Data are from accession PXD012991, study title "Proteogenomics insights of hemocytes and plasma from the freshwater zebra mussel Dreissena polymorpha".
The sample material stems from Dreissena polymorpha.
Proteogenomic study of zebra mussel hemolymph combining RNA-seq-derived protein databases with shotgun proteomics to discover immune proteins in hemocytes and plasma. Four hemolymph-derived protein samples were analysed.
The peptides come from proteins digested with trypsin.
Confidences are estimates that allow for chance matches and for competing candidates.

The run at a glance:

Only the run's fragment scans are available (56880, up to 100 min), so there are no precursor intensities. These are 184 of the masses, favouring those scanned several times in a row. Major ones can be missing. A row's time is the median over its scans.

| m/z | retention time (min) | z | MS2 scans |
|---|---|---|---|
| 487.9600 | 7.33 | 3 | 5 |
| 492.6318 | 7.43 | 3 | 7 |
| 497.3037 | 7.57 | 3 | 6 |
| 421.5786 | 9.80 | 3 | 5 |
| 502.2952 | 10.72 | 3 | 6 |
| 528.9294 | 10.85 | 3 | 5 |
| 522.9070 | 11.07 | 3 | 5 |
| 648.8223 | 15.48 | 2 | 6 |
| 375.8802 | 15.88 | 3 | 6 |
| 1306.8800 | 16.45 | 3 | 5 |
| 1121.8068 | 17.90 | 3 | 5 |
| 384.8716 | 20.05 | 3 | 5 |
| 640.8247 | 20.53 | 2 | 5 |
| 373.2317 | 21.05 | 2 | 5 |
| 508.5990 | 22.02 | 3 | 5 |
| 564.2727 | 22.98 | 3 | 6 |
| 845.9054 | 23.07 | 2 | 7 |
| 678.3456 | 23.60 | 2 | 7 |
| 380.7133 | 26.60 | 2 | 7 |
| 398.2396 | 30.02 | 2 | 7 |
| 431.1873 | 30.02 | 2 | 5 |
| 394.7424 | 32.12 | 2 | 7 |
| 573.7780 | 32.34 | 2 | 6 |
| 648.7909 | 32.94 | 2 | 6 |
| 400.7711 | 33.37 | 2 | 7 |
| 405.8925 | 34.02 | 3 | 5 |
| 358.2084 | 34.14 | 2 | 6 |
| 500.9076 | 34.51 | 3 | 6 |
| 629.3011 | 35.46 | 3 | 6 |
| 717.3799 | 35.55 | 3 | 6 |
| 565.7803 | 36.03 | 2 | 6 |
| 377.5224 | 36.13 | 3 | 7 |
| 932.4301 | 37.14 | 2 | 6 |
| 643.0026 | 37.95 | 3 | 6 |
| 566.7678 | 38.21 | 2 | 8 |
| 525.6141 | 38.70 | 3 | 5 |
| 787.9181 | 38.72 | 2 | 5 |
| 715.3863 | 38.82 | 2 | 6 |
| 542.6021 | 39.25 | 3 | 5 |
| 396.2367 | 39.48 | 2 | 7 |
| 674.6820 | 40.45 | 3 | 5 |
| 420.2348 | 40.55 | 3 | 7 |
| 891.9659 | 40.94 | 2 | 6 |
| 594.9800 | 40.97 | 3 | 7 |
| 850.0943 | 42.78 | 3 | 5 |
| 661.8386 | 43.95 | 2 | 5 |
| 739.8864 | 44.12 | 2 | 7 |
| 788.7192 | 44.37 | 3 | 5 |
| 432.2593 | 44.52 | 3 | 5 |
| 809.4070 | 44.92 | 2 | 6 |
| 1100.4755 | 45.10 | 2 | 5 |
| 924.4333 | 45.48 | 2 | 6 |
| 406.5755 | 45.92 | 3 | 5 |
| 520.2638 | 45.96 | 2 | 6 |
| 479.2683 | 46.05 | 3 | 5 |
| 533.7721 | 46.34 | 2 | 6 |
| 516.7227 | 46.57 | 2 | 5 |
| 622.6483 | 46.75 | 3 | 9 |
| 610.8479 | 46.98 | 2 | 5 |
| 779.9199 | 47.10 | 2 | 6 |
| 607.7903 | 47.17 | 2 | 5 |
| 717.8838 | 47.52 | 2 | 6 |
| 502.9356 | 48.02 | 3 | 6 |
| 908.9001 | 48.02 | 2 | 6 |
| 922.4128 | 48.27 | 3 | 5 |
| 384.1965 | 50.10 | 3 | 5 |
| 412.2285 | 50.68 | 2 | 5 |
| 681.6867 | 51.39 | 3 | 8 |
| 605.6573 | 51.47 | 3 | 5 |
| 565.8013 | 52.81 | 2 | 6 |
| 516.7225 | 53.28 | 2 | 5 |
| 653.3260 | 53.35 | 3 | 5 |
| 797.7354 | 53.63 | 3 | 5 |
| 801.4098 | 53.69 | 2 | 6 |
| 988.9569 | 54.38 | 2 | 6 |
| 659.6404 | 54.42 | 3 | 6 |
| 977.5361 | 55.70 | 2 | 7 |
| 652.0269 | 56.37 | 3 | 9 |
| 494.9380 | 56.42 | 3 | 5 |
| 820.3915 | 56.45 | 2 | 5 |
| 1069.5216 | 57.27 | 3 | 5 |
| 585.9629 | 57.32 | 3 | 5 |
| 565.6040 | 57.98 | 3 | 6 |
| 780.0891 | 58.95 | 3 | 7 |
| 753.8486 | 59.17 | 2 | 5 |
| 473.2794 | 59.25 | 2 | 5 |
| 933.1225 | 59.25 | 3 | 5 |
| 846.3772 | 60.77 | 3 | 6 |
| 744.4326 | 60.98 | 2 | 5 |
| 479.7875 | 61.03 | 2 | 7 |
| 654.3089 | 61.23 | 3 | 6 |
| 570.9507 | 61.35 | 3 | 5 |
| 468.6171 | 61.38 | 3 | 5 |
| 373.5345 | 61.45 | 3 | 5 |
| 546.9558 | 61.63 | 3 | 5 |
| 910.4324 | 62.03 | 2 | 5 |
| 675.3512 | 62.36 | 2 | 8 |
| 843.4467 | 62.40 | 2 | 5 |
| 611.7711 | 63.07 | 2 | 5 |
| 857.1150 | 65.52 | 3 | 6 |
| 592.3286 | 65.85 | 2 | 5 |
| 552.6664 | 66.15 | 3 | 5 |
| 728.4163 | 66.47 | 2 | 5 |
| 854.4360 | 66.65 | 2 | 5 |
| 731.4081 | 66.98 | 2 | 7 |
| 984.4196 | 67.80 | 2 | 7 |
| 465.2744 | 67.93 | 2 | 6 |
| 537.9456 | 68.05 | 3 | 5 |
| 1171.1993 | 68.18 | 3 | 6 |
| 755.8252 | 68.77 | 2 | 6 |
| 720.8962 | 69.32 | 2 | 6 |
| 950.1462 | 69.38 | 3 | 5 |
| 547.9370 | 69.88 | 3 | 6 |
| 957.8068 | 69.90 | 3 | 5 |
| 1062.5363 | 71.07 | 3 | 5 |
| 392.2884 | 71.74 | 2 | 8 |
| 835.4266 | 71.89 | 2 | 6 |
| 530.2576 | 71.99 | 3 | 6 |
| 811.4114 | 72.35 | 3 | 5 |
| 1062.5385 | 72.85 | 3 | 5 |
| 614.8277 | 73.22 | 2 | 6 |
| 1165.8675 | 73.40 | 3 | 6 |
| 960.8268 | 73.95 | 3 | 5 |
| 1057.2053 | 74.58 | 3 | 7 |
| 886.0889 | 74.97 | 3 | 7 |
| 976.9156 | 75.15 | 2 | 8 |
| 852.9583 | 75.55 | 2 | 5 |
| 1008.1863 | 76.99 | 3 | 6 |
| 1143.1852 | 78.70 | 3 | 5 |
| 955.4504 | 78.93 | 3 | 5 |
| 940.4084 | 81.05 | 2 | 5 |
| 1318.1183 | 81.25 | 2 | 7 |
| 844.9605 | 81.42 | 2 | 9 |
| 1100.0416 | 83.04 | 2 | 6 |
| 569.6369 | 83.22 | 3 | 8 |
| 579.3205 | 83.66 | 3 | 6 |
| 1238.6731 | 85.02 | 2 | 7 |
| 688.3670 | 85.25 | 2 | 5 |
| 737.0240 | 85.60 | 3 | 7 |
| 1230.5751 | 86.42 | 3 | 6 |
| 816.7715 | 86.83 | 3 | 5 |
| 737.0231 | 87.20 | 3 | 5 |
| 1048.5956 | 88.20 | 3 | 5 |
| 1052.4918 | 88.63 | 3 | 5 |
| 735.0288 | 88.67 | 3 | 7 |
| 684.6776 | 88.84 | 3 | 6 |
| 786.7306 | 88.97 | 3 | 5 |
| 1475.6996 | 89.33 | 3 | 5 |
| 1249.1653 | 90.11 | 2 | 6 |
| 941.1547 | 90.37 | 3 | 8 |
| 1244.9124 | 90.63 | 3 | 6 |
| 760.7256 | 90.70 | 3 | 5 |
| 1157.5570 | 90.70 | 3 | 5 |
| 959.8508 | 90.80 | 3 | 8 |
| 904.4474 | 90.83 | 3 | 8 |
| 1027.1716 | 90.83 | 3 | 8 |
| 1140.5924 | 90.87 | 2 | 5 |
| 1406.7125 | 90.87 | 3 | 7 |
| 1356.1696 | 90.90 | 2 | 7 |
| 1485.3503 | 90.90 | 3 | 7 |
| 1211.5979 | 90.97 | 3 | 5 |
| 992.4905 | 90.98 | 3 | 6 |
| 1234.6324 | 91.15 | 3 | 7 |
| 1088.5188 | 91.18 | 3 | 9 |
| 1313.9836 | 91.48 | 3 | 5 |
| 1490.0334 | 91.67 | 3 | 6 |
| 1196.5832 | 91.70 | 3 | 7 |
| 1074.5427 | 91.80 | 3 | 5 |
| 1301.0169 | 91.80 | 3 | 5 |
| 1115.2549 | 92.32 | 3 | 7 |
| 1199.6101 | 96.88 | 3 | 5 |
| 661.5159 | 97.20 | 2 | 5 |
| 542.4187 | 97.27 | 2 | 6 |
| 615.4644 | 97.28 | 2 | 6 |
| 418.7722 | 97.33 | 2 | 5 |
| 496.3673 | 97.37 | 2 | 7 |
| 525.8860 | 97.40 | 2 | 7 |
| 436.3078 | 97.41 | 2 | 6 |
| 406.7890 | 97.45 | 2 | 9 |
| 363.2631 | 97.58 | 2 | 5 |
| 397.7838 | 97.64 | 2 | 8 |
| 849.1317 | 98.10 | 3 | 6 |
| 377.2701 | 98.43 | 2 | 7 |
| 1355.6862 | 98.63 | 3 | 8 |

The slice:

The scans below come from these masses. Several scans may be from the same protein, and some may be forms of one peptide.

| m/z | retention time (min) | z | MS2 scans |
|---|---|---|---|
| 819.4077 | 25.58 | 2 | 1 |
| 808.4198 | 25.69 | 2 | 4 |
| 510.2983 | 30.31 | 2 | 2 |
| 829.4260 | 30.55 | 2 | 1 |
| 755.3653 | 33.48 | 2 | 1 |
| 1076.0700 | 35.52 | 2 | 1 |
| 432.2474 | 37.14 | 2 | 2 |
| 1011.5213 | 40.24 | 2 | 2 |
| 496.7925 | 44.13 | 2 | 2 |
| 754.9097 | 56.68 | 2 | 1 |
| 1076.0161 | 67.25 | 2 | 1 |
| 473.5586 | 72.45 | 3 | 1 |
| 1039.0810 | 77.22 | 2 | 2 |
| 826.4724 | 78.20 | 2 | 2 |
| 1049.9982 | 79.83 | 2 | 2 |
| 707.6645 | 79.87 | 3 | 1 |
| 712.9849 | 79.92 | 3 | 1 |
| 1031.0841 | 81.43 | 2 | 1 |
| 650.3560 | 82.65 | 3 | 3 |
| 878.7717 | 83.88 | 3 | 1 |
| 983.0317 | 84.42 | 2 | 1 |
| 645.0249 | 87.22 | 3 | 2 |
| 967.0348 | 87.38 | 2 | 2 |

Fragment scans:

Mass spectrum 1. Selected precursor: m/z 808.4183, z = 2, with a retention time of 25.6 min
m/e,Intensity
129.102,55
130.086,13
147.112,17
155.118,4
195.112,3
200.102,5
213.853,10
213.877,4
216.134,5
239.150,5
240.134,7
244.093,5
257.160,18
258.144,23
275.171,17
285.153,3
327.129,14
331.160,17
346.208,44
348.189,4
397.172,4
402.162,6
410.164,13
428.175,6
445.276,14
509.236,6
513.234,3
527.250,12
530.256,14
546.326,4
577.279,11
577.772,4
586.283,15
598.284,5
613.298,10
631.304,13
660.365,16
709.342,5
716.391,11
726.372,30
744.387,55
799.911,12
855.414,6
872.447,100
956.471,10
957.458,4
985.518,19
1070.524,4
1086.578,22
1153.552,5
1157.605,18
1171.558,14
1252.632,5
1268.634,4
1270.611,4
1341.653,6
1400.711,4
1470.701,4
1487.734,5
Peak assignments: 147.112 y1+; 275.171 y2+; 346.208 y3+; 445.276 y4+; 546.326 y5+; 660.365 y6+; 872.447 y8+; 1086.578 y10+; 1157.605 y11+; 1400.711 y13+; 1487.734 y14+; 216.134 b2+; 331.160 b3+; 530.256 b5+; 631.304 b6+; 744.387 b7+; 956.471 b9+; 1171.558 b11+; 586.283 b11++; 1341.653 b13+; 129.102 y1-H2O+; 130.086 y1-NH3+; 257.160 y2-H2O+; 258.144 y2-NH3+; 855.414 y8-NH3+; 1470.701 y14-NH3+; 513.234 b5-NH3+; 613.298 b6-H2O+; 726.372 b7-H2O+; 527.250 b10-NH3++; 1153.552 b11-H2O+; 577.279 b11-H2O++; 577.772 b11-NH3++; 716.391 a7+; 799.911 prec-NH3++; 200.102 internal-QA; 244.093 internal-DQ; 327.129 internal-PDN; 402.162 internal-SDQA; 428.175 internal-PDNT; 598.284 internal-PDNTVA
Best candidate: KSDQATLPDNTVAQK (almost certain, 99%)
From: Myosin motor domain-containing protein (DPMN_026642, A0A9D4RDQ0)

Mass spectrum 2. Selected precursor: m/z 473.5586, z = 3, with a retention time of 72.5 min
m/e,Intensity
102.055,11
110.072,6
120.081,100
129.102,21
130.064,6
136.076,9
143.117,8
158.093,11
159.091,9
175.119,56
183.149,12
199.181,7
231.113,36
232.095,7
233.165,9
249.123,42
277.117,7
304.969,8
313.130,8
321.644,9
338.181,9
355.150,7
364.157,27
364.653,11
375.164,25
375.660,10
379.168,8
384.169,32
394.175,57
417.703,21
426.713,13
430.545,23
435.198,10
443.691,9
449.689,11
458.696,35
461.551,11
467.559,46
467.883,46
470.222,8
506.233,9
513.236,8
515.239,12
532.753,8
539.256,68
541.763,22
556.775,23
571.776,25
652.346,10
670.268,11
Peak assignments: 175.119 y1+; 338.181 y2+; 539.256 y4+; 652.346 y5+; 458.696 y7++; 515.239 y8++; 571.776 y9++; 430.545 y10+++; 277.117 b2+; 670.268 b5+; 158.093 y1-NH3+; 435.198 y3-NH3+; 449.689 y7-H2O++; 506.233 y8-H2O++; 102.055 a1+; 249.123 a2+; 467.559 prec-H2O+++; 467.883 prec-NH3+++; 120.081 Imm-F; 136.076 Imm-Y
Best candidate: EFLIEPISNYR and a calcium ion in place of two protons (+37.947 Da), position not fixed by the fragments (highly likely, 90%)
From: Myosin motor domain-containing protein (DPMN_026642, A0A9D4RDQ0)

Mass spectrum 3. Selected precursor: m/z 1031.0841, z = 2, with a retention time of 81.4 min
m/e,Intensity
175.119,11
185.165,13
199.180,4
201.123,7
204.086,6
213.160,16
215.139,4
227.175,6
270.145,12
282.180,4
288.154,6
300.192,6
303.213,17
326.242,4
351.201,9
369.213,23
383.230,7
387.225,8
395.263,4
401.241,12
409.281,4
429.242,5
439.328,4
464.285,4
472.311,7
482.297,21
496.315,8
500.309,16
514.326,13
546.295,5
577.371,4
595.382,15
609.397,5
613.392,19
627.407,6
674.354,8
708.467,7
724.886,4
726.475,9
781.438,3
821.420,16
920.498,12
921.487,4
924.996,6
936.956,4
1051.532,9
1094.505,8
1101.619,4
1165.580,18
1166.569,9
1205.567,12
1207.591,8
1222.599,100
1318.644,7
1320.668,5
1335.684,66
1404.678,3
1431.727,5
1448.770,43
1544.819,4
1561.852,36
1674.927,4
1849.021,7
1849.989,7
Peak assignments: 303.213 y2+; 546.295 y4+; 674.354 y5+; 821.420 y6+; 920.498 y7+; 1051.532 y8+; 1165.580 y9+; 1222.599 y10+; 1335.684 y11+; 1448.770 y12+; 724.886 y12++; 1561.852 y13+; 781.438 y13++; 1674.927 y14+; 1849.021 y16+; 924.996 y16++; 213.160 b2+; 300.192 b3+; 387.225 b4+; 500.309 b5+; 613.392 b6+; 726.475 b7+; 1205.567 y10-NH3+; 1318.644 y11-NH3+; 1431.727 y12-NH3+; 1544.819 y13-NH3+; 282.180 b3-H2O+; 369.213 b4-H2O+; 482.297 b5-H2O+; 595.382 b6-H2O+; 708.467 b7-H2O+; 185.165 a2+; 472.311 a5+; 199.180 internal-IL-CO; 201.123 internal-IS; 227.175 internal-IL; 270.145 internal-ISS-H2O; 288.154 internal-ISS; 401.241 internal-ISSI
Best candidate: VISSILLLGNMVFQQDRK (almost certain, 99%)
From: Myosin motor domain-containing protein (DPMN_026642, A0A9D4RDQ0)

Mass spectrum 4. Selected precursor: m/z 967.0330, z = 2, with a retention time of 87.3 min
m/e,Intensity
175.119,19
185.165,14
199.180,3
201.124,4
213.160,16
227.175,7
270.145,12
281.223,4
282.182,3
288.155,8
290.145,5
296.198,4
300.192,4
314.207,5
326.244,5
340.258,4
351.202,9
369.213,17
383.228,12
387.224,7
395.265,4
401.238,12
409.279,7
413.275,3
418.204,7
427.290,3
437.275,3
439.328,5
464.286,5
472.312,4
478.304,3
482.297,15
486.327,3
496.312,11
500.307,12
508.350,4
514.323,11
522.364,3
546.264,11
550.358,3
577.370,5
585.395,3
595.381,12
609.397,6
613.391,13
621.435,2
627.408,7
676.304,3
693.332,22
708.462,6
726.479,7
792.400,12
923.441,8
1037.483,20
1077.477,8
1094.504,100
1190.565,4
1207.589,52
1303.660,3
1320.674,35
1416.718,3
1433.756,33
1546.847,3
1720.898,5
Compared with scan 3, this peptide measures about 128.10 Da lighter. Recurring here: scan 3's b2+, b3+, b4+, b5+, b6+ and b7+. Shifted by that mass: that scan's y4+ to 418.204 (y3+ here), y5+ to 546.264 (y4+ here), y6+ to 693.332 (y5+ here), y7+ to 792.400 (y6+ here), y8+ to 923.441 (y7+ here).
Peak assignments: 175.119 y1+; 290.145 y2+; 418.204 y3+; 546.264 y4+; 693.332 y5+; 792.400 y6+; 923.441 y7+; 1037.483 y8+; 1094.504 y9+; 1207.589 y10+; 1320.674 y11+; 1433.756 y12+; 1546.847 y13+; 1720.898 y15+; 213.160 b2+; 300.192 b3+; 387.224 b4+; 500.307 b5+; 613.391 b6+; 726.479 b7+; 676.304 y5-NH3+; 1077.477 y9-NH3+; 1190.565 y10-NH3+; 1416.718 y12-NH3+; 282.182 b3-H2O+; 369.213 b4-H2O+; 482.297 b5-H2O+; 595.381 b6-H2O+; 708.462 b7-H2O+; 185.165 a2+; 472.312 a5+; 585.395 a6+; 199.180 internal-IL-CO; 201.124 internal-IS; 227.175 internal-IL; 270.145 internal-ISS-H2O; 288.155 internal-ISS; 296.198 internal-SIL-H2O; 314.207 internal-SIL; 340.258 internal-ILL; 401.238 internal-ISSI; 427.290 internal-SILL
Best candidate: VISSILLLGNMVFQQDR (almost certain, 99%)
From: Myosin motor domain-containing protein (DPMN_026642, A0A9D4RDQ0)

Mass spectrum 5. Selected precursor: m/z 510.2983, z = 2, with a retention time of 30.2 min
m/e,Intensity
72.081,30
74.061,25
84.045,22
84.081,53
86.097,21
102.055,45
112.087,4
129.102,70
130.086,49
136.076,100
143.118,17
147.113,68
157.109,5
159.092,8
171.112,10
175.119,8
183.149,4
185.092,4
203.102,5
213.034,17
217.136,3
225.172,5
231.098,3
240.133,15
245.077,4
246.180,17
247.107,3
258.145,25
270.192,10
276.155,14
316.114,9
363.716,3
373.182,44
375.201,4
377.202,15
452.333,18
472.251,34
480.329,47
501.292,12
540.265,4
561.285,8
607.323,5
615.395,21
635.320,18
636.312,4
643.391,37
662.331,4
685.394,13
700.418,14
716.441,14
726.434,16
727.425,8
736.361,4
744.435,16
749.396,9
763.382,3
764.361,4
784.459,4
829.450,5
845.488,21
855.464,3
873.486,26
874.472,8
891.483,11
Peak assignments: 147.113 y1+; 276.155 y2+; 377.202 y3+; 540.265 y4+; 270.192 b2+; 480.329 b4+; 643.391 b5+; 744.435 b6+; 873.486 b7+; 129.102 y1-H2O+; 130.086 y1-NH3+; 258.145 y2-H2O+; 726.434 b6-H2O+; 363.716 b6-H2O++; 855.464 b7-H2O+; 452.333 a4+; 615.395 a5+; 716.441 a6+; 845.488 a7+; 501.292 prec-H2O++; 203.102 internal-TE-CO; 231.098 internal-TE; 74.061 Imm-T; 84.045 Imm-E-H2O; 84.081 Imm-K-NH3; 86.097 Imm-L/I; 102.055 Imm-E; 112.087 Imm-R-NH3; 136.076 Imm-Y
Best candidate: RLPIYTEK (almost certain, 99%)
From: Myosin motor domain-containing protein (DPMN_026642, A0A9D4RDQ0)

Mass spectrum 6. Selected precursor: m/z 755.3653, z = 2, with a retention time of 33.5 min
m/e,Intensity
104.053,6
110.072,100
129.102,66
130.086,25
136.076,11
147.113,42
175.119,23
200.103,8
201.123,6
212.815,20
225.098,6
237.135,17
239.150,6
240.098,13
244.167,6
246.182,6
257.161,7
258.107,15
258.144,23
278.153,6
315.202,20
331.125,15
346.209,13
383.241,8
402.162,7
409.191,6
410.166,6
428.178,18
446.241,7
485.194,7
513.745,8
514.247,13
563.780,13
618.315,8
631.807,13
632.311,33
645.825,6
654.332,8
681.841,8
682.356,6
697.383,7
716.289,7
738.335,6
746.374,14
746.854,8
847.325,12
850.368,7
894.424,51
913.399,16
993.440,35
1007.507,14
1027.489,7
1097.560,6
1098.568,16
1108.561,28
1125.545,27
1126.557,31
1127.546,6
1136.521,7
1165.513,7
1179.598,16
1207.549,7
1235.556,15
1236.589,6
Relative to scan 1, this peptide measures about 106.11 Da lighter. Shared peaks include that scan's y1+ and y3+. Moved by the same mass: that scan's b13+ to 1235.556 (b12+ here).
Peak assignments: 147.113 y1+; 346.209 y3+; 894.424 y8+; 1007.507 y9+; 1108.561 y10+; 1179.598 y11+; 654.332 y12++; 331.125 b3+; 402.162 b4+; 1235.556 b12+; 129.102 y1-H2O+; 130.086 y1-NH3+; 257.161 y2-H2O+; 258.144 y2-NH3+; 645.825 y12-NH3++; 485.194 b5-H2O+; 1207.549 a12+; 746.854 prec-NH3++
Best candidate: SDQATLPDNTVAQK, carrying a sodium ion in place of a proton (+21.982 Da) at an undetermined site (highly likely, 90%)
From: Myosin motor domain-containing protein (DPMN_026642, A0A9D4RDQ0)

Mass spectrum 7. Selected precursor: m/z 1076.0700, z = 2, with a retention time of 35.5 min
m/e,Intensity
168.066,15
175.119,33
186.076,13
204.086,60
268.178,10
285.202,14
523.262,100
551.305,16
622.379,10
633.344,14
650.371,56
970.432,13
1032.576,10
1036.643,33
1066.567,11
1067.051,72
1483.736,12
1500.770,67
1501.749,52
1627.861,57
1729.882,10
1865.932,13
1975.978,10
Peak assignments: 175.119 y1+; 523.262 y4+; 1500.770 y13+; 1865.932 y16+; 285.202 b2+; 551.305 b4+; 650.371 b5+; 1627.861 b14+; 1975.978 b17+; 1483.736 y13-NH3+; 268.178 b2-NH3+; 633.344 b5-NH3+; 622.379 a5+; 1066.567 prec-H2O++; 1067.051 prec-NH3++
Best candidate: KRHEVPPHVFAITDNAYR as its M+1 isotope (highly likely, 90%)
From: Myosin motor domain-containing protein (DPMN_026642, A0A9D4RDQ0)

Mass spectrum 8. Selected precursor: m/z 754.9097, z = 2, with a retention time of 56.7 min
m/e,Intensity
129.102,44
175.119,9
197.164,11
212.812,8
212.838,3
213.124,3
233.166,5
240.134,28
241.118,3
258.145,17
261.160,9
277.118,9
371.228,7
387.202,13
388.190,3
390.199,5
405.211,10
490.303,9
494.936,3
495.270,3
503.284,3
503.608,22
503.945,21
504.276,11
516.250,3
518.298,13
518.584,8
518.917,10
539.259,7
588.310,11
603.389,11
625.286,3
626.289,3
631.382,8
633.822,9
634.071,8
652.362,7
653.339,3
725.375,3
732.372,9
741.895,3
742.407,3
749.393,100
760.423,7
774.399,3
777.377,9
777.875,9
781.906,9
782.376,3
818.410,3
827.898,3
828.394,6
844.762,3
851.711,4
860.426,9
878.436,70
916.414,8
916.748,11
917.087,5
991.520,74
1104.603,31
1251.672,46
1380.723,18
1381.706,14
Relative to scan 2, this peptide measures about 90.15 Da heavier. Shared peaks include scan 2's y1+ and y4+. Shifted by that mass: scan 2's b5+ to 760.423 (b6+ here).
Peak assignments: 175.119 y1+; 539.259 y4+; 749.393 y6+; 878.436 y7+; 991.520 y8+; 1104.603 y9+; 1251.672 y10+; 1380.723 y11+; 258.145 b2+; 405.211 b3+; 518.298 b4+; 631.382 b5+; 760.423 b6+; 732.372 y6-NH3+; 860.426 y7-H2O+; 240.134 b2-H2O+; 241.118 b2-NH3+; 387.202 b3-H2O+; 388.190 b3-NH3+; 742.407 b6-H2O+; 490.303 a4+; 603.389 a5+; 233.166 internal-FL-CO; 261.160 internal-FL; 277.118 internal-EF; 390.199 internal-EFL; 503.284 internal-EFLI
Best candidate: KEFLIEPISNYR (almost certain, 99%)
From: Myosin motor domain-containing protein (DPMN_026642, A0A9D4RDQ0)

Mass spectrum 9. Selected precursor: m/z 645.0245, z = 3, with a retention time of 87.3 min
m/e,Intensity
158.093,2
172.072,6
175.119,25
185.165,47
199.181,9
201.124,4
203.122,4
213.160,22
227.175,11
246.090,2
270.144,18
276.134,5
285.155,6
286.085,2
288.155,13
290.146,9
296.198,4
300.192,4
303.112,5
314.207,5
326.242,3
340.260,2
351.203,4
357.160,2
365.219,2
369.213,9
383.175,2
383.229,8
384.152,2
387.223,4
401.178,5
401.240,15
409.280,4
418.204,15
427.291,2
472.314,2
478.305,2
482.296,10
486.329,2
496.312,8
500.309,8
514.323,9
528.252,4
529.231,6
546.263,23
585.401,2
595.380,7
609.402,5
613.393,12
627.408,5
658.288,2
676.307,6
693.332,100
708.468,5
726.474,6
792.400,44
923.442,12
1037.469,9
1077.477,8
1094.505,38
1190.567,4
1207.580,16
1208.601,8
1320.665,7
The same neutral mass as scan 4, at another charge and at about the same time. Recurring here: scan 4's y3+, y4+, y5+, y6+, y7+, y9+, y10+ and y11+.
Peak assignments: 175.119 y1+; 290.146 y2+; 418.204 y3+; 546.263 y4+; 693.332 y5+; 792.400 y6+; 923.442 y7+; 1094.505 y9+; 1207.580 y10+; 1320.665 y11+; 213.160 b2+; 300.192 b3+; 387.223 b4+; 500.309 b5+; 613.393 b6+; 726.474 b7+; 158.093 y1-NH3+; 401.178 y3-NH3+; 528.252 y4-H2O+; 529.231 y4-NH3+; 676.307 y5-NH3+; 1077.477 y9-NH3+; 1190.567 y10-NH3+; 369.213 b4-H2O+; 482.296 b5-H2O+; 595.380 b6-H2O+; 708.468 b7-H2O+; 185.165 a2+; 472.314 a5+; 585.401 a6+; 172.072 internal-GN; 199.181 internal-IL-CO; 201.124 internal-IS; 227.175 internal-IL; 246.090 internal-NM; 270.144 internal-ISS-H2O; 276.134 internal-FQ; 285.155 internal-LGN; 288.155 internal-ISS; 296.198 internal-SIL-H2O; 303.112 internal-GNM; 314.207 internal-SIL; 340.260 internal-ILL; 401.240 internal-ISSI; 427.291 internal-SILL
Best candidate: VISSILLLGNMVFQQDR (almost certain, 99%)
From: Myosin motor domain-containing protein (DPMN_026642, A0A9D4RDQ0)

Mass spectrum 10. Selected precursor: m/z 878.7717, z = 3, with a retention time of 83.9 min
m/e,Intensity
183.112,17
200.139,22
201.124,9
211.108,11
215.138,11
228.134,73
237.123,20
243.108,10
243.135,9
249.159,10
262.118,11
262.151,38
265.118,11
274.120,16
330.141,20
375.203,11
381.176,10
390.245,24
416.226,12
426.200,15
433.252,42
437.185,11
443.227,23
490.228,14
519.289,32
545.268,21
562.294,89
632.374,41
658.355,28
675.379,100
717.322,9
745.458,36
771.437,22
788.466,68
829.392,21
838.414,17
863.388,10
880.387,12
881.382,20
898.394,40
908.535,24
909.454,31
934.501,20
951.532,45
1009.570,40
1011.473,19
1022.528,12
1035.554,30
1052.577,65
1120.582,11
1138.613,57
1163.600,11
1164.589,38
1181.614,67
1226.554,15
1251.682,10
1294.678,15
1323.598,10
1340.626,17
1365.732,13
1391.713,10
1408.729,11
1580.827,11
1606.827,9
Peak assignments: 262.151 y2+; 433.252 y3+; 562.294 y4+; 675.379 y5+; 788.466 y6+; 951.532 y7+; 1052.577 y8+; 1181.614 y9+; 1294.678 y10+; 1408.729 y11+; 1022.528 y18++; 228.134 b2+; 375.203 b3+; 490.228 b4+; 898.394 b8+; 1011.473 b9+; 1226.554 b12+; 1340.626 b13+; 416.226 y3-NH3+; 545.268 y4-NH3+; 658.355 y5-NH3+; 771.437 y6-NH3+; 934.501 y7-NH3+; 1035.554 y8-NH3+; 1163.600 y9-H2O+; 1164.589 y9-NH3+; 1391.713 y11-NH3+; 1606.827 y14-NH3+; 211.108 b2-NH3+; 717.322 b7-H2O+; 880.387 b8-H2O+; 881.382 b8-NH3+; 1323.598 b13-NH3+; 200.139 a2+; 183.112 internal-IS-H2O; 201.124 internal-IS; 215.138 internal-IE-CO; 237.123 internal-TY-CO; 243.108 internal-GAN; 243.135 internal-IE; 262.118 internal-NF; 265.118 internal-TY; 330.141 internal-SGAN
Best candidate: INFDTSGYISGANIETYLLEK(carb)SR (highly likely, 90%)
From: Myosin motor domain-containing protein (DPMN_026642, A0A9D4RDQ0)

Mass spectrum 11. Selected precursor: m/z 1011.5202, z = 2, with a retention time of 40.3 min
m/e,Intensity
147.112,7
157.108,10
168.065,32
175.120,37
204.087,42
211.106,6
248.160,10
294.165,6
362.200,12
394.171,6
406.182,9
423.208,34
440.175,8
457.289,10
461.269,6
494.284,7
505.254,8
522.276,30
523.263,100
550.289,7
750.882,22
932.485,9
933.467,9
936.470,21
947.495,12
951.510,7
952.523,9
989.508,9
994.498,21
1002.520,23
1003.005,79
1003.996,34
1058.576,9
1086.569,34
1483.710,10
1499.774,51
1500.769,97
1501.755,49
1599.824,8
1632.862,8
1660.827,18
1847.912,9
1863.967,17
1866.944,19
Peak assignments: 175.120 y1+; 523.263 y4+; 1500.769 y13+; 750.882 y13++; 1599.824 y14+; 933.467 y16++; 294.165 b2+; 423.208 b3+; 522.276 b4+; 550.289 b9++; 1499.774 b13+; 1847.912 b16+; 157.108 y1-H2O+; 406.182 b3-NH3+; 505.254 b4-NH3+; 494.284 a4+; 1002.520 prec-H2O++; 1003.005 prec-NH3++
Best candidate: RHEVPPHVFAITDNAYR (almost certain, 99%)
From: Myosin motor domain-containing protein (DPMN_026642, A0A9D4RDQ0)

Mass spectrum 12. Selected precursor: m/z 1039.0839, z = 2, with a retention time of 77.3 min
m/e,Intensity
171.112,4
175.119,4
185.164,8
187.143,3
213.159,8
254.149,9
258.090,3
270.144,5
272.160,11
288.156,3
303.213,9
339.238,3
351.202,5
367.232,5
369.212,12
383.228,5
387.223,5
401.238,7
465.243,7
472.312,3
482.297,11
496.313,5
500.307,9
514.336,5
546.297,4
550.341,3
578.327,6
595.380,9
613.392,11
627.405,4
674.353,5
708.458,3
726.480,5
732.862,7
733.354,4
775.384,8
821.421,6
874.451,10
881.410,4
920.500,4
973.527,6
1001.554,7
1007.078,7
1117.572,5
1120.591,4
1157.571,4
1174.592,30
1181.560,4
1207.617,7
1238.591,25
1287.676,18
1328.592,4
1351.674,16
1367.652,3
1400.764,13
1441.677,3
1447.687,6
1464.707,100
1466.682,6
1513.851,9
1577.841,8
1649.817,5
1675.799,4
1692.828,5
Relative to scan 3, this peptide measures about 16.00 Da heavier. The peaks in common include that scan's b5+, b6+, b7+, y2+, y4+, y5+, y6+ and y7+. Moved by the same mass: that scan's y9+ to 1181.560, y10+ to 1238.591, y11+ to 1351.674, y13+ to 1577.841.
Peak assignments: 303.213 y2+; 546.297 y4+; 674.353 y5+; 821.421 y6+; 920.500 y7+; 1181.560 y9+; 1238.591 y10+; 1351.674 y11+; 1577.841 y13+; 213.159 b2+; 387.223 b4+; 500.307 b5+; 613.392 b6+; 726.480 b7+; 1117.572 y9-CH4SO+; 1174.592 y10-CH4SO+; 1287.676 y11-CH4SO+; 1400.764 y12-CH4SO+; 369.212 b4-H2O+; 482.297 b5-H2O+; 595.380 b6-H2O+; 708.458 b7-H2O+; 1513.851 b14-H2O+; 185.164 a2+; 472.312 a5+; 1007.078 prec-CH4SO++; 270.144 internal-ISS-H2O; 288.156 internal-ISS; 401.238 internal-ISSI
Best candidate: VISSILLLGNM(ox)VFQQDRK (highly likely, 90%)
From: Myosin motor domain-containing protein (DPMN_026642, A0A9D4RDQ0)

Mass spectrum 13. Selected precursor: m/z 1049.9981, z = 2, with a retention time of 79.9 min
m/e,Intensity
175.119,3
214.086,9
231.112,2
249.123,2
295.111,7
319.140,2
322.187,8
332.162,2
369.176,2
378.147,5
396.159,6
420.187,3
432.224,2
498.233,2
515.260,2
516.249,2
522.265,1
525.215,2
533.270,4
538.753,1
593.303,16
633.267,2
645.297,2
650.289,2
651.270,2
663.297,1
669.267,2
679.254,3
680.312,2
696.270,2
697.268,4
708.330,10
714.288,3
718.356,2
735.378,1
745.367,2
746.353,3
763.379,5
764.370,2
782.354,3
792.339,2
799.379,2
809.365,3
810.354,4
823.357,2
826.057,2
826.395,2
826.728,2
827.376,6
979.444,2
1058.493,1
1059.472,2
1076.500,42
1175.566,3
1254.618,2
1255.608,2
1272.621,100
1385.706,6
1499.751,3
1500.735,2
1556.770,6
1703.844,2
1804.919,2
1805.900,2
Peak assignments: 175.119 y1+; 322.187 y2+; 522.265 y4+; 593.303 y5+; 708.330 y6+; 823.357 y7+; 979.444 y9+; 1076.500 y10+; 538.753 y10++; 1175.566 y11+; 1272.621 y12+; 1385.706 y13+; 1499.751 y14+; 1556.770 y15+; 1703.844 y16+; 295.111 b2+; 396.159 b3+; 714.288 b6+; 827.376 b7+; 1058.493 y10-H2O+; 1059.472 y10-NH3+; 1254.618 y12-H2O+; 231.112 b2-CH4SO+; 332.162 b3-CH4SO+; 378.147 b3-H2O+; 525.215 b4-H2O+; 650.289 b6-CH4SO+; 697.268 b6-NH3+; 763.379 b7-CH4SO+; 809.365 b7-H2O+; 810.354 b7-NH3+; 799.379 a7+; 249.123 internal-TF; 319.140 internal-FGN; 369.176 internal-PGVD; 420.187 internal-TFGN; 432.224 internal-FGNI
Best candidate: FM(ox)TFGNIPVPGVDDAAEFR (almost certain, 99%)
From: Myosin motor domain-containing protein (DPMN_026642, A0A9D4RDQ0)

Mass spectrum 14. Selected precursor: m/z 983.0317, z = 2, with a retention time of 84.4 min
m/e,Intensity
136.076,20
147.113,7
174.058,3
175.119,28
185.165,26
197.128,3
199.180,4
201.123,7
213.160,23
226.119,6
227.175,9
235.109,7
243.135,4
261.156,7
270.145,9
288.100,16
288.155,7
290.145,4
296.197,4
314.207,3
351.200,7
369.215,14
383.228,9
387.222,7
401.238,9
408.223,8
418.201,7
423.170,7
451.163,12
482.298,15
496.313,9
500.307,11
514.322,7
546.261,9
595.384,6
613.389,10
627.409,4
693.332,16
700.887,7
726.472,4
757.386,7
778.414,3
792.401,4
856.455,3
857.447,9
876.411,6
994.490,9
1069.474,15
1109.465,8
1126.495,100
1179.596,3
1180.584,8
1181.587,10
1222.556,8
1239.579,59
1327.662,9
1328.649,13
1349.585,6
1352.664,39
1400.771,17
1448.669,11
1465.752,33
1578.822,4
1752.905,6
Against scan 9, this peptide measures about 32.00 Da heavier. Recurring here: scan 9's b6+, b7+, y1+, y2+, y3+, y4+, y5+ and y6+. Shifted by that mass: that scan's y9+ to 1126.495, y10+ to 1239.579, y11+ to 1352.664.
Peak assignments: 175.119 y1+; 290.145 y2+; 418.201 y3+; 546.261 y4+; 693.332 y5+; 792.401 y6+; 1069.474 y8+; 1126.495 y9+; 1239.579 y10+; 1352.664 y11+; 1465.752 y12+; 1578.822 y13+; 1752.905 y15+; 213.160 b2+; 387.222 b4+; 500.307 b5+; 613.389 b6+; 726.472 b7+; 1109.465 y9-NH3+; 1222.556 y10-NH3+; 369.215 b4-H2O+; 482.298 b5-H2O+; 595.384 b6-H2O+; 185.165 a2+; 199.180 internal-IL-CO; 201.123 internal-IS; 227.175 internal-IL; 270.145 internal-ISS-H2O; 288.155 internal-ISS; 296.197 internal-SIL-H2O; 314.207 internal-SIL; 401.238 internal-ISSI
Best candidate: VISSILLLGNM(diox)VFQQDR (highly likely, 90%)
From: Myosin motor domain-containing protein (DPMN_026642, A0A9D4RDQ0)

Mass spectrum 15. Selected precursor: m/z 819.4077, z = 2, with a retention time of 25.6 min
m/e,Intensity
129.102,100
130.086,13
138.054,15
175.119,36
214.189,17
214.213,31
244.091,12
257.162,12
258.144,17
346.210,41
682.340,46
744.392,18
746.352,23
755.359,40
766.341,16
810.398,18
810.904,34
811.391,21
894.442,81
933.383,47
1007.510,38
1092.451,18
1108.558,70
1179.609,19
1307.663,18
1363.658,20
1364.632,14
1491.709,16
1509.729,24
Against scan 1, the neutral mass is about 21.98 Da heavier. The peaks in common include that scan's b7+ and y3+. Moved by the same mass: scan 1's b13+ to 1363.658, y8+ to 894.442, y10+ to 1108.558, y11+ to 1179.609, y14+ to 1509.729.
Peak assignments: 346.210 y3+; 894.442 y8+; 1007.510 y9+; 1108.558 y10+; 1179.609 y11+; 1307.663 y12+; 1509.729 y14+; 755.359 y14++; 744.392 b7+; 1363.658 b13+; 682.340 b13++; 1491.709 b14+; 746.352 b14++; 129.102 y1-H2O+; 130.086 y1-NH3+; 257.162 y2-H2O+; 258.144 y2-NH3+; 810.398 prec-H2O++; 810.904 prec-NH3++
Best candidate: KSDQATLPDNTVAQK and a sodium ion in place of a proton (+21.982 Da), position not fixed by the fragments (highly likely, 90%)
From: Myosin motor domain-containing protein (DPMN_026642, A0A9D4RDQ0)

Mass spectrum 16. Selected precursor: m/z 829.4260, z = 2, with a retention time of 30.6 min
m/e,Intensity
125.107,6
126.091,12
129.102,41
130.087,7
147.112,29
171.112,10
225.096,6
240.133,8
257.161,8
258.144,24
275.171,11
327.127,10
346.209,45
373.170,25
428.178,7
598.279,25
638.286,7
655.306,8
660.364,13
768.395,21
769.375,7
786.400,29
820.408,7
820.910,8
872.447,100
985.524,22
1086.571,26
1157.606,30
Compared with scan 1, this peptide measures about 42.02 Da heavier. Recurring here: scan 1's y1+, y2+, y3+, y6+, y8+, y10+ and y11+. Shifted by that mass: that scan's b2+ to 258.144, b3+ to 373.170, b7+ to 786.400.
Peak assignments: 147.112 y1+; 275.171 y2+; 346.209 y3+; 660.364 y6+; 872.447 y8+; 985.524 y9+; 1086.571 y10+; 1157.606 y11+; 171.112 b1+; 258.144 b2+; 373.170 b3+; 786.400 b7+; 129.102 y1-H2O+; 130.087 y1-NH3+; 257.161 y2-H2O+; 240.133 b2-H2O+; 655.306 b6-H2O+; 768.395 b7-H2O+; 769.375 b7-NH3+; 598.279 b11-H2O++; 820.408 prec-H2O++; 820.910 prec-NH3++; 327.127 internal-PDN; 428.178 internal-PDNT
Best candidate: (ac)-KSDQATLPDNTVAQK (highly likely, 85%)
From: Myosin motor domain-containing protein (DPMN_026642, A0A9D4RDQ0)

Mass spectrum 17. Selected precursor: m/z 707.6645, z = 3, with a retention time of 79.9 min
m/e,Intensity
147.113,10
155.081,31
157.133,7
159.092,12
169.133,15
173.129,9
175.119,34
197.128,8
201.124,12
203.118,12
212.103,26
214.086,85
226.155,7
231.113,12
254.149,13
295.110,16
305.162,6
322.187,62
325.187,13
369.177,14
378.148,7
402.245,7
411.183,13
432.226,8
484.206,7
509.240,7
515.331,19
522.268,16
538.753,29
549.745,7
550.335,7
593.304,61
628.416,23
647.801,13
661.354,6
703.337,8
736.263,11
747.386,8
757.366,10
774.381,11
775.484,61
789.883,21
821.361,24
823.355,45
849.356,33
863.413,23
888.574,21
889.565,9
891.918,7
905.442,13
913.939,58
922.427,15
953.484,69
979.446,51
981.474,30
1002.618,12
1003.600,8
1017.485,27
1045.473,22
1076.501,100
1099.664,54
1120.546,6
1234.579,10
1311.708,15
Peak assignments: no ion series assigned
Best candidate: unknown

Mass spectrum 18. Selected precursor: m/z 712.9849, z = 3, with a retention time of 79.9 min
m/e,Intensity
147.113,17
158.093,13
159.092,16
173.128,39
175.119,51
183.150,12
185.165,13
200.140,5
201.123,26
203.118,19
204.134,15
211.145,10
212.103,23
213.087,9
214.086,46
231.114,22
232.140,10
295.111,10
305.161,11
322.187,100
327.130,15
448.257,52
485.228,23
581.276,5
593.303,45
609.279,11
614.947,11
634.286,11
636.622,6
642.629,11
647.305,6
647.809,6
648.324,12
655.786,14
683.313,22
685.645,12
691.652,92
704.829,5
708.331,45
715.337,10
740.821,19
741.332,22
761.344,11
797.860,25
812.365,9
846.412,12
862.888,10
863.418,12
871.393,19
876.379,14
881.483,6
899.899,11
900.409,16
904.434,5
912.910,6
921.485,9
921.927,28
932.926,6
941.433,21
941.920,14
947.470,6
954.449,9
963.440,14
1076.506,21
Peak assignments: 175.119 y1+; 322.187 y2+; 593.303 y5+; 708.331 y6+; 655.786 y12++; 797.860 y15++; 871.393 y16++; 921.927 y17++; 614.947 y17+++; 295.111 b2+; 158.093 y1-NH3+; 305.161 y2-NH3+; 862.888 y16-NH3++; 912.910 y17-H2O++; 231.114 b2-CH4SO+; 691.652 prec-CH4SO+++
Best candidate: FM(ox)TFGNIPVPGVDDAAEFR plus a calcium ion in place of two protons (+37.947 Da), site not determined (about even, 40%)
From: Myosin motor domain-containing protein (DPMN_026642, A0A9D4RDQ0), if the peptide is right

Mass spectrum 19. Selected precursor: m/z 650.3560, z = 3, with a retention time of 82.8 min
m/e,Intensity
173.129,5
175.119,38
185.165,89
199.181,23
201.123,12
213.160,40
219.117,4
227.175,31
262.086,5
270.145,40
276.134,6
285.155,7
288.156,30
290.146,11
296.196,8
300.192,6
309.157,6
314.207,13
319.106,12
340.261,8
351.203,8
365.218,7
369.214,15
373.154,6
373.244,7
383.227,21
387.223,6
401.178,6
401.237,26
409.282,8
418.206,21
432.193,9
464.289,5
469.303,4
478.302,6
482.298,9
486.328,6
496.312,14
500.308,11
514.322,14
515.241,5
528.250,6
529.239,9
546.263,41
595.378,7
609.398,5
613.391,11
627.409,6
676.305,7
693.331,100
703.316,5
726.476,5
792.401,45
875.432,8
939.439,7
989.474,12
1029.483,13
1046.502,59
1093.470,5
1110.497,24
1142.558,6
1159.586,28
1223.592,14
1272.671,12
Compared with scan 9, the neutral mass is about 15.99 Da heavier. The peaks in common include scan 9's b6+, b7+, y1+, y2+, y3+, y4+, y5+ and y6+. Shifted by that mass: that scan's y7+ to 939.439, y9+ to 1110.497, y10+ to 1223.592.
Peak assignments: 175.119 y1+; 290.146 y2+; 418.206 y3+; 546.263 y4+; 693.331 y5+; 792.401 y6+; 939.439 y7+; 1110.497 y9+; 1223.592 y10+; 213.160 b2+; 300.192 b3+; 387.223 b4+; 500.308 b5+; 613.391 b6+; 726.476 b7+; 401.178 y3-NH3+; 528.250 y4-H2O+; 529.239 y4-NH3+; 676.305 y5-NH3+; 875.432 y7-CH4SO+; 989.474 y8-CH4SO+; 1046.502 y9-CH4SO+; 1093.470 y9-NH3+; 1159.586 y10-CH4SO+; 1272.671 y11-CH4SO+; 369.214 b4-H2O+; 482.298 b5-H2O+; 595.378 b6-H2O+; 185.165 a2+; 173.129 internal-IS-CO; 199.181 internal-IL-CO; 201.123 internal-IS; 227.175 internal-IL; 262.086 internal-NM(ox); 270.145 internal-ISS-H2O; 276.134 internal-FQ; 285.155 internal-LGN; 288.156 internal-ISS; 296.196 internal-SIL-H2O; 314.207 internal-SIL; 319.106 internal-GNM(ox); 340.261 internal-ILL; 401.237 internal-ISSI; 432.193 internal-LGNM(ox)
Best candidate: VISSILLLGNM(ox)VFQQDR (almost certain, 99%)
From: Myosin motor domain-containing protein (DPMN_026642, A0A9D4RDQ0)

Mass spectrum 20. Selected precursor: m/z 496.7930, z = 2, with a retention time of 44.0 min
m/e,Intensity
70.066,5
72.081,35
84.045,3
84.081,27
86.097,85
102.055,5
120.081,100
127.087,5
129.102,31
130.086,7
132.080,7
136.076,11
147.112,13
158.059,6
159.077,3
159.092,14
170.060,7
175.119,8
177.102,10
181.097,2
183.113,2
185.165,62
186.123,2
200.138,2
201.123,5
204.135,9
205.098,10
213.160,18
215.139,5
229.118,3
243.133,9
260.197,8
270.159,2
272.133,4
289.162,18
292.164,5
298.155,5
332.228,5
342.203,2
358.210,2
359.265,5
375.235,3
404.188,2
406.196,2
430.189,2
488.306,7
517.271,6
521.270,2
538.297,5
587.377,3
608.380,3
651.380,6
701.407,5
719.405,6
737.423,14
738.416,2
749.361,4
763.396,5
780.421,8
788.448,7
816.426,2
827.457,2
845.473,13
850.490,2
Peak assignments: 147.112 y1+; 204.135 y2+; 375.235 y3+; 538.297 y4+; 651.380 y5+; 780.421 y6+; 213.160 b2+; 342.203 b3+; 129.102 y1-H2O+; 130.086 y1-NH3+; 186.123 y2-H2O+; 358.210 y3-NH3+; 521.270 y4-NH3+; 763.396 y6-NH3+; 185.165 a2+; 215.139 internal-IE-CO; 243.133 internal-IE; 406.196 internal-ELY; 72.081 Imm-V; 84.045 Imm-E-H2O; 84.081 Imm-K-NH3; 86.097 Imm-L/I; 102.055 Imm-E; 136.076 Imm-Y
Best candidate: VIELYK(carb)GK (more likely than not, 75%)
From: Myosin motor domain-containing protein (DPMN_026642, A0A9D4RDQ0), if the peptide is right

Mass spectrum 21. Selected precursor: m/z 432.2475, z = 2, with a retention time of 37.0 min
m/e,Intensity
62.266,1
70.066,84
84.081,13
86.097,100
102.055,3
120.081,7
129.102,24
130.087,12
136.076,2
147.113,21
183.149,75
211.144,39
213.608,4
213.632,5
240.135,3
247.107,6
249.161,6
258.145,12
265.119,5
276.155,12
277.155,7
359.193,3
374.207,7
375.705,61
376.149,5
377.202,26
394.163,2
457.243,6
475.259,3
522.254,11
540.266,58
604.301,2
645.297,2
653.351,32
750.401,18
Relative to scan 5, the neutral mass is about 156.10 Da lighter. Recurring here: that scan's y1+, y2+, y3+ and y4+.
Peak assignments: 147.113 y1+; 276.155 y2+; 377.202 y3+; 540.266 y4+; 653.351 y5+; 750.401 y6+; 375.705 y6++; 211.144 b2+; 129.102 y1-H2O+; 130.087 y1-NH3+; 258.145 y2-H2O+; 359.193 y3-H2O+; 522.254 y4-H2O+; 183.149 a2+; 247.107 internal-YT-H2O; 249.161 internal-IY-CO; 265.119 internal-YT; 277.155 internal-IY; 374.207 internal-PIY; 376.149 internal-YTE-H2O; 394.163 internal-YTE; 475.259 internal-PIYT; 604.301 internal-PIYTE; 70.066 Imm-P; 84.081 Imm-K-NH3; 86.097 Imm-L/I; 102.055 Imm-E; 136.076 Imm-Y
Best candidate: LPIYTEK (almost certain, 99%)
From: Myosin motor domain-containing protein (DPMN_026642, A0A9D4RDQ0)

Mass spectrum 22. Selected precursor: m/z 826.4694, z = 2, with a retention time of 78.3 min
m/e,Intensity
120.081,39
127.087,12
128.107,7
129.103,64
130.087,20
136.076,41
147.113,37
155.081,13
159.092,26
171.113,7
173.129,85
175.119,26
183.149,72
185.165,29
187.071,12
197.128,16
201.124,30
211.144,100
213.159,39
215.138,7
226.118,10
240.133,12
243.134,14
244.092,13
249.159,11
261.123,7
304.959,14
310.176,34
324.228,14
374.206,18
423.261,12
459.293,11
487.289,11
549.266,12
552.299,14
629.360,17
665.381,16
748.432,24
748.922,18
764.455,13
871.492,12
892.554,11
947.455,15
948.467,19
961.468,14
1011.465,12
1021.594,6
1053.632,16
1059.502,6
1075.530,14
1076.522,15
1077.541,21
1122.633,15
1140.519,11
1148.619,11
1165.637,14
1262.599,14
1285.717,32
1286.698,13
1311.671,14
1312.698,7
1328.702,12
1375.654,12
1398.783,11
Peak assignments: no ion series assigned
Best candidate: no reliable match

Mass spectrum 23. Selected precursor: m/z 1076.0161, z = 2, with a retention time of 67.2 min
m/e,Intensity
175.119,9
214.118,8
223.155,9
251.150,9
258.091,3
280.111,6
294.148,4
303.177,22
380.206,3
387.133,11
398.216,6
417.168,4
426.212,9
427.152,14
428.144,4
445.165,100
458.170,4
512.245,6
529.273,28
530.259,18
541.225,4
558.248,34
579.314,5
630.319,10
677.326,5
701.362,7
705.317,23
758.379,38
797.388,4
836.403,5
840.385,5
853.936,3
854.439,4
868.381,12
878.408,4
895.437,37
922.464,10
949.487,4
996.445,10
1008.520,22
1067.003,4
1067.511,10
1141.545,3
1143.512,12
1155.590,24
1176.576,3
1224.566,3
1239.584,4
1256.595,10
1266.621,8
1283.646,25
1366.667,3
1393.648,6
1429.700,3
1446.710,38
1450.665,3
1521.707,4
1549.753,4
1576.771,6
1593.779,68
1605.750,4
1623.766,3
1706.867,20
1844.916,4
Peak assignments: 175.119 y1+; 303.177 y2+; 529.273 y4+; 630.319 y5+; 701.362 y6+; 758.379 y7+; 895.437 y8+; 1008.520 y9+; 1155.590 y10+; 1283.646 y11+; 1446.710 y12+; 1593.779 y13+; 797.388 y13++; 1706.867 y14+; 853.936 y14++; 922.464 y15++; 445.165 b3+; 558.248 b4+; 705.317 b5+; 868.381 b6+; 996.445 b7+; 1143.512 b8+; 1256.595 b9+; 1393.648 b10+; 1450.665 b11+; 1521.707 b12+; 512.245 y4-NH3+; 878.408 y8-NH3+; 1266.621 y11-NH3+; 427.152 b3-H2O+; 280.111 a2+; 417.168 a3+; 677.326 a5+; 840.385 a6+; 1067.003 prec-H2O++; 223.155 internal-HI-CO; 251.150 internal-HI; 398.216 internal-FHI; 854.439 y14++ iso1
Best candidate: C(cam)FHIFYQFLHGATPEQR (almost certain, 99%)
From: Myosin motor domain-containing protein (DPMN_026642, A0A9D4RDQ0)

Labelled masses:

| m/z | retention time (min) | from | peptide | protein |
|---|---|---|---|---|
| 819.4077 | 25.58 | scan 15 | KSDQATLPDNTVAQK + a sodium ion in place of a proton (+21.982 Da) (site open) | Myosin motor domain-containing protein (A0A9D4RDQ0) |
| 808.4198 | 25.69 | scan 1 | KSDQATLPDNTVAQK | Myosin motor domain-containing protein (A0A9D4RDQ0) |
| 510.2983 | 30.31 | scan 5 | RLPIYTEK | Myosin motor domain-containing protein (A0A9D4RDQ0) |
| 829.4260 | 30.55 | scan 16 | (ac)-KSDQATLPDNTVAQK | Myosin motor domain-containing protein (A0A9D4RDQ0) |
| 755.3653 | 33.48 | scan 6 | SDQATLPDNTVAQK with a sodium ion in place of a proton (+21.982 Da); the site is not settled | Myosin motor domain-containing protein (A0A9D4RDQ0) |
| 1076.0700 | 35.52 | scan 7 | KRHEVPPHVFAITDNAYR as its M+1 isotope | Myosin motor domain-containing protein (A0A9D4RDQ0) |
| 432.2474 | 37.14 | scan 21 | LPIYTEK | Myosin motor domain-containing protein (A0A9D4RDQ0) |
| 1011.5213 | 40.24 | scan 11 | RHEVPPHVFAITDNAYR | Myosin motor domain-containing protein (A0A9D4RDQ0) |
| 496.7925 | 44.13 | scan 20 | VIELYK(carb)GK (uncertain) | Myosin motor domain-containing protein (A0A9D4RDQ0), if the peptide is right |
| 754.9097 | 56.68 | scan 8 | KEFLIEPISNYR | Myosin motor domain-containing protein (A0A9D4RDQ0) |
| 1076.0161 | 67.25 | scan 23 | C(cam)FHIFYQFLHGATPEQR | Myosin motor domain-containing protein (A0A9D4RDQ0) |
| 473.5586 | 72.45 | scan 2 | EFLIEPISNYR with a calcium ion in place of two protons (+37.947 Da); the site is not settled | Myosin motor domain-containing protein (A0A9D4RDQ0) |
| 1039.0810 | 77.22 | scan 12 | VISSILLLGNM(ox)VFQQDRK | Myosin motor domain-containing protein (A0A9D4RDQ0) |
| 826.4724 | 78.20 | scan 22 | unassigned | - |
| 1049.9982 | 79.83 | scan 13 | FM(ox)TFGNIPVPGVDDAAEFR | Myosin motor domain-containing protein (A0A9D4RDQ0) |
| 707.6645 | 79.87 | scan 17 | unassigned | - |
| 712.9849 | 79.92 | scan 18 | FM(ox)TFGNIPVPGVDDAAEFR and a calcium ion in place of two protons (+37.947 Da), position not fixed by the fragments (only a guess) | Myosin motor domain-containing protein (A0A9D4RDQ0), if the peptide is right |
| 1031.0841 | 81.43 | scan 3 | VISSILLLGNMVFQQDRK | Myosin motor domain-containing protein (A0A9D4RDQ0) |
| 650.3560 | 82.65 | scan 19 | VISSILLLGNM(ox)VFQQDR | Myosin motor domain-containing protein (A0A9D4RDQ0) |
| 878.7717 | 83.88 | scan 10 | INFDTSGYISGANIETYLLEK(carb)SR | Myosin motor domain-containing protein (A0A9D4RDQ0) |
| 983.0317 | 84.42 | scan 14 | VISSILLLGNM(diox)VFQQDR | Myosin motor domain-containing protein (A0A9D4RDQ0) |
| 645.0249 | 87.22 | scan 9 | VISSILLLGNMVFQQDR | Myosin motor domain-containing protein (A0A9D4RDQ0) |
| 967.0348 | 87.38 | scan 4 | VISSILLLGNMVFQQDR | Myosin motor domain-containing protein (A0A9D4RDQ0) |

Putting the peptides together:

- Scans 1, 2, 3, 4, 5, 6, 7, 8, 9, 10, 11, 12, 13, 14, 15, 16, 19, 21 and 23: 13 peptides of Myosin motor domain-containing protein (DPMN_026642, A0A9D4RDQ0). These scans cover residues 15-22, 31-48, 149-171, 181-228 and 250-281 of its 1856 residues. Scans 18 and 20 may belong here too.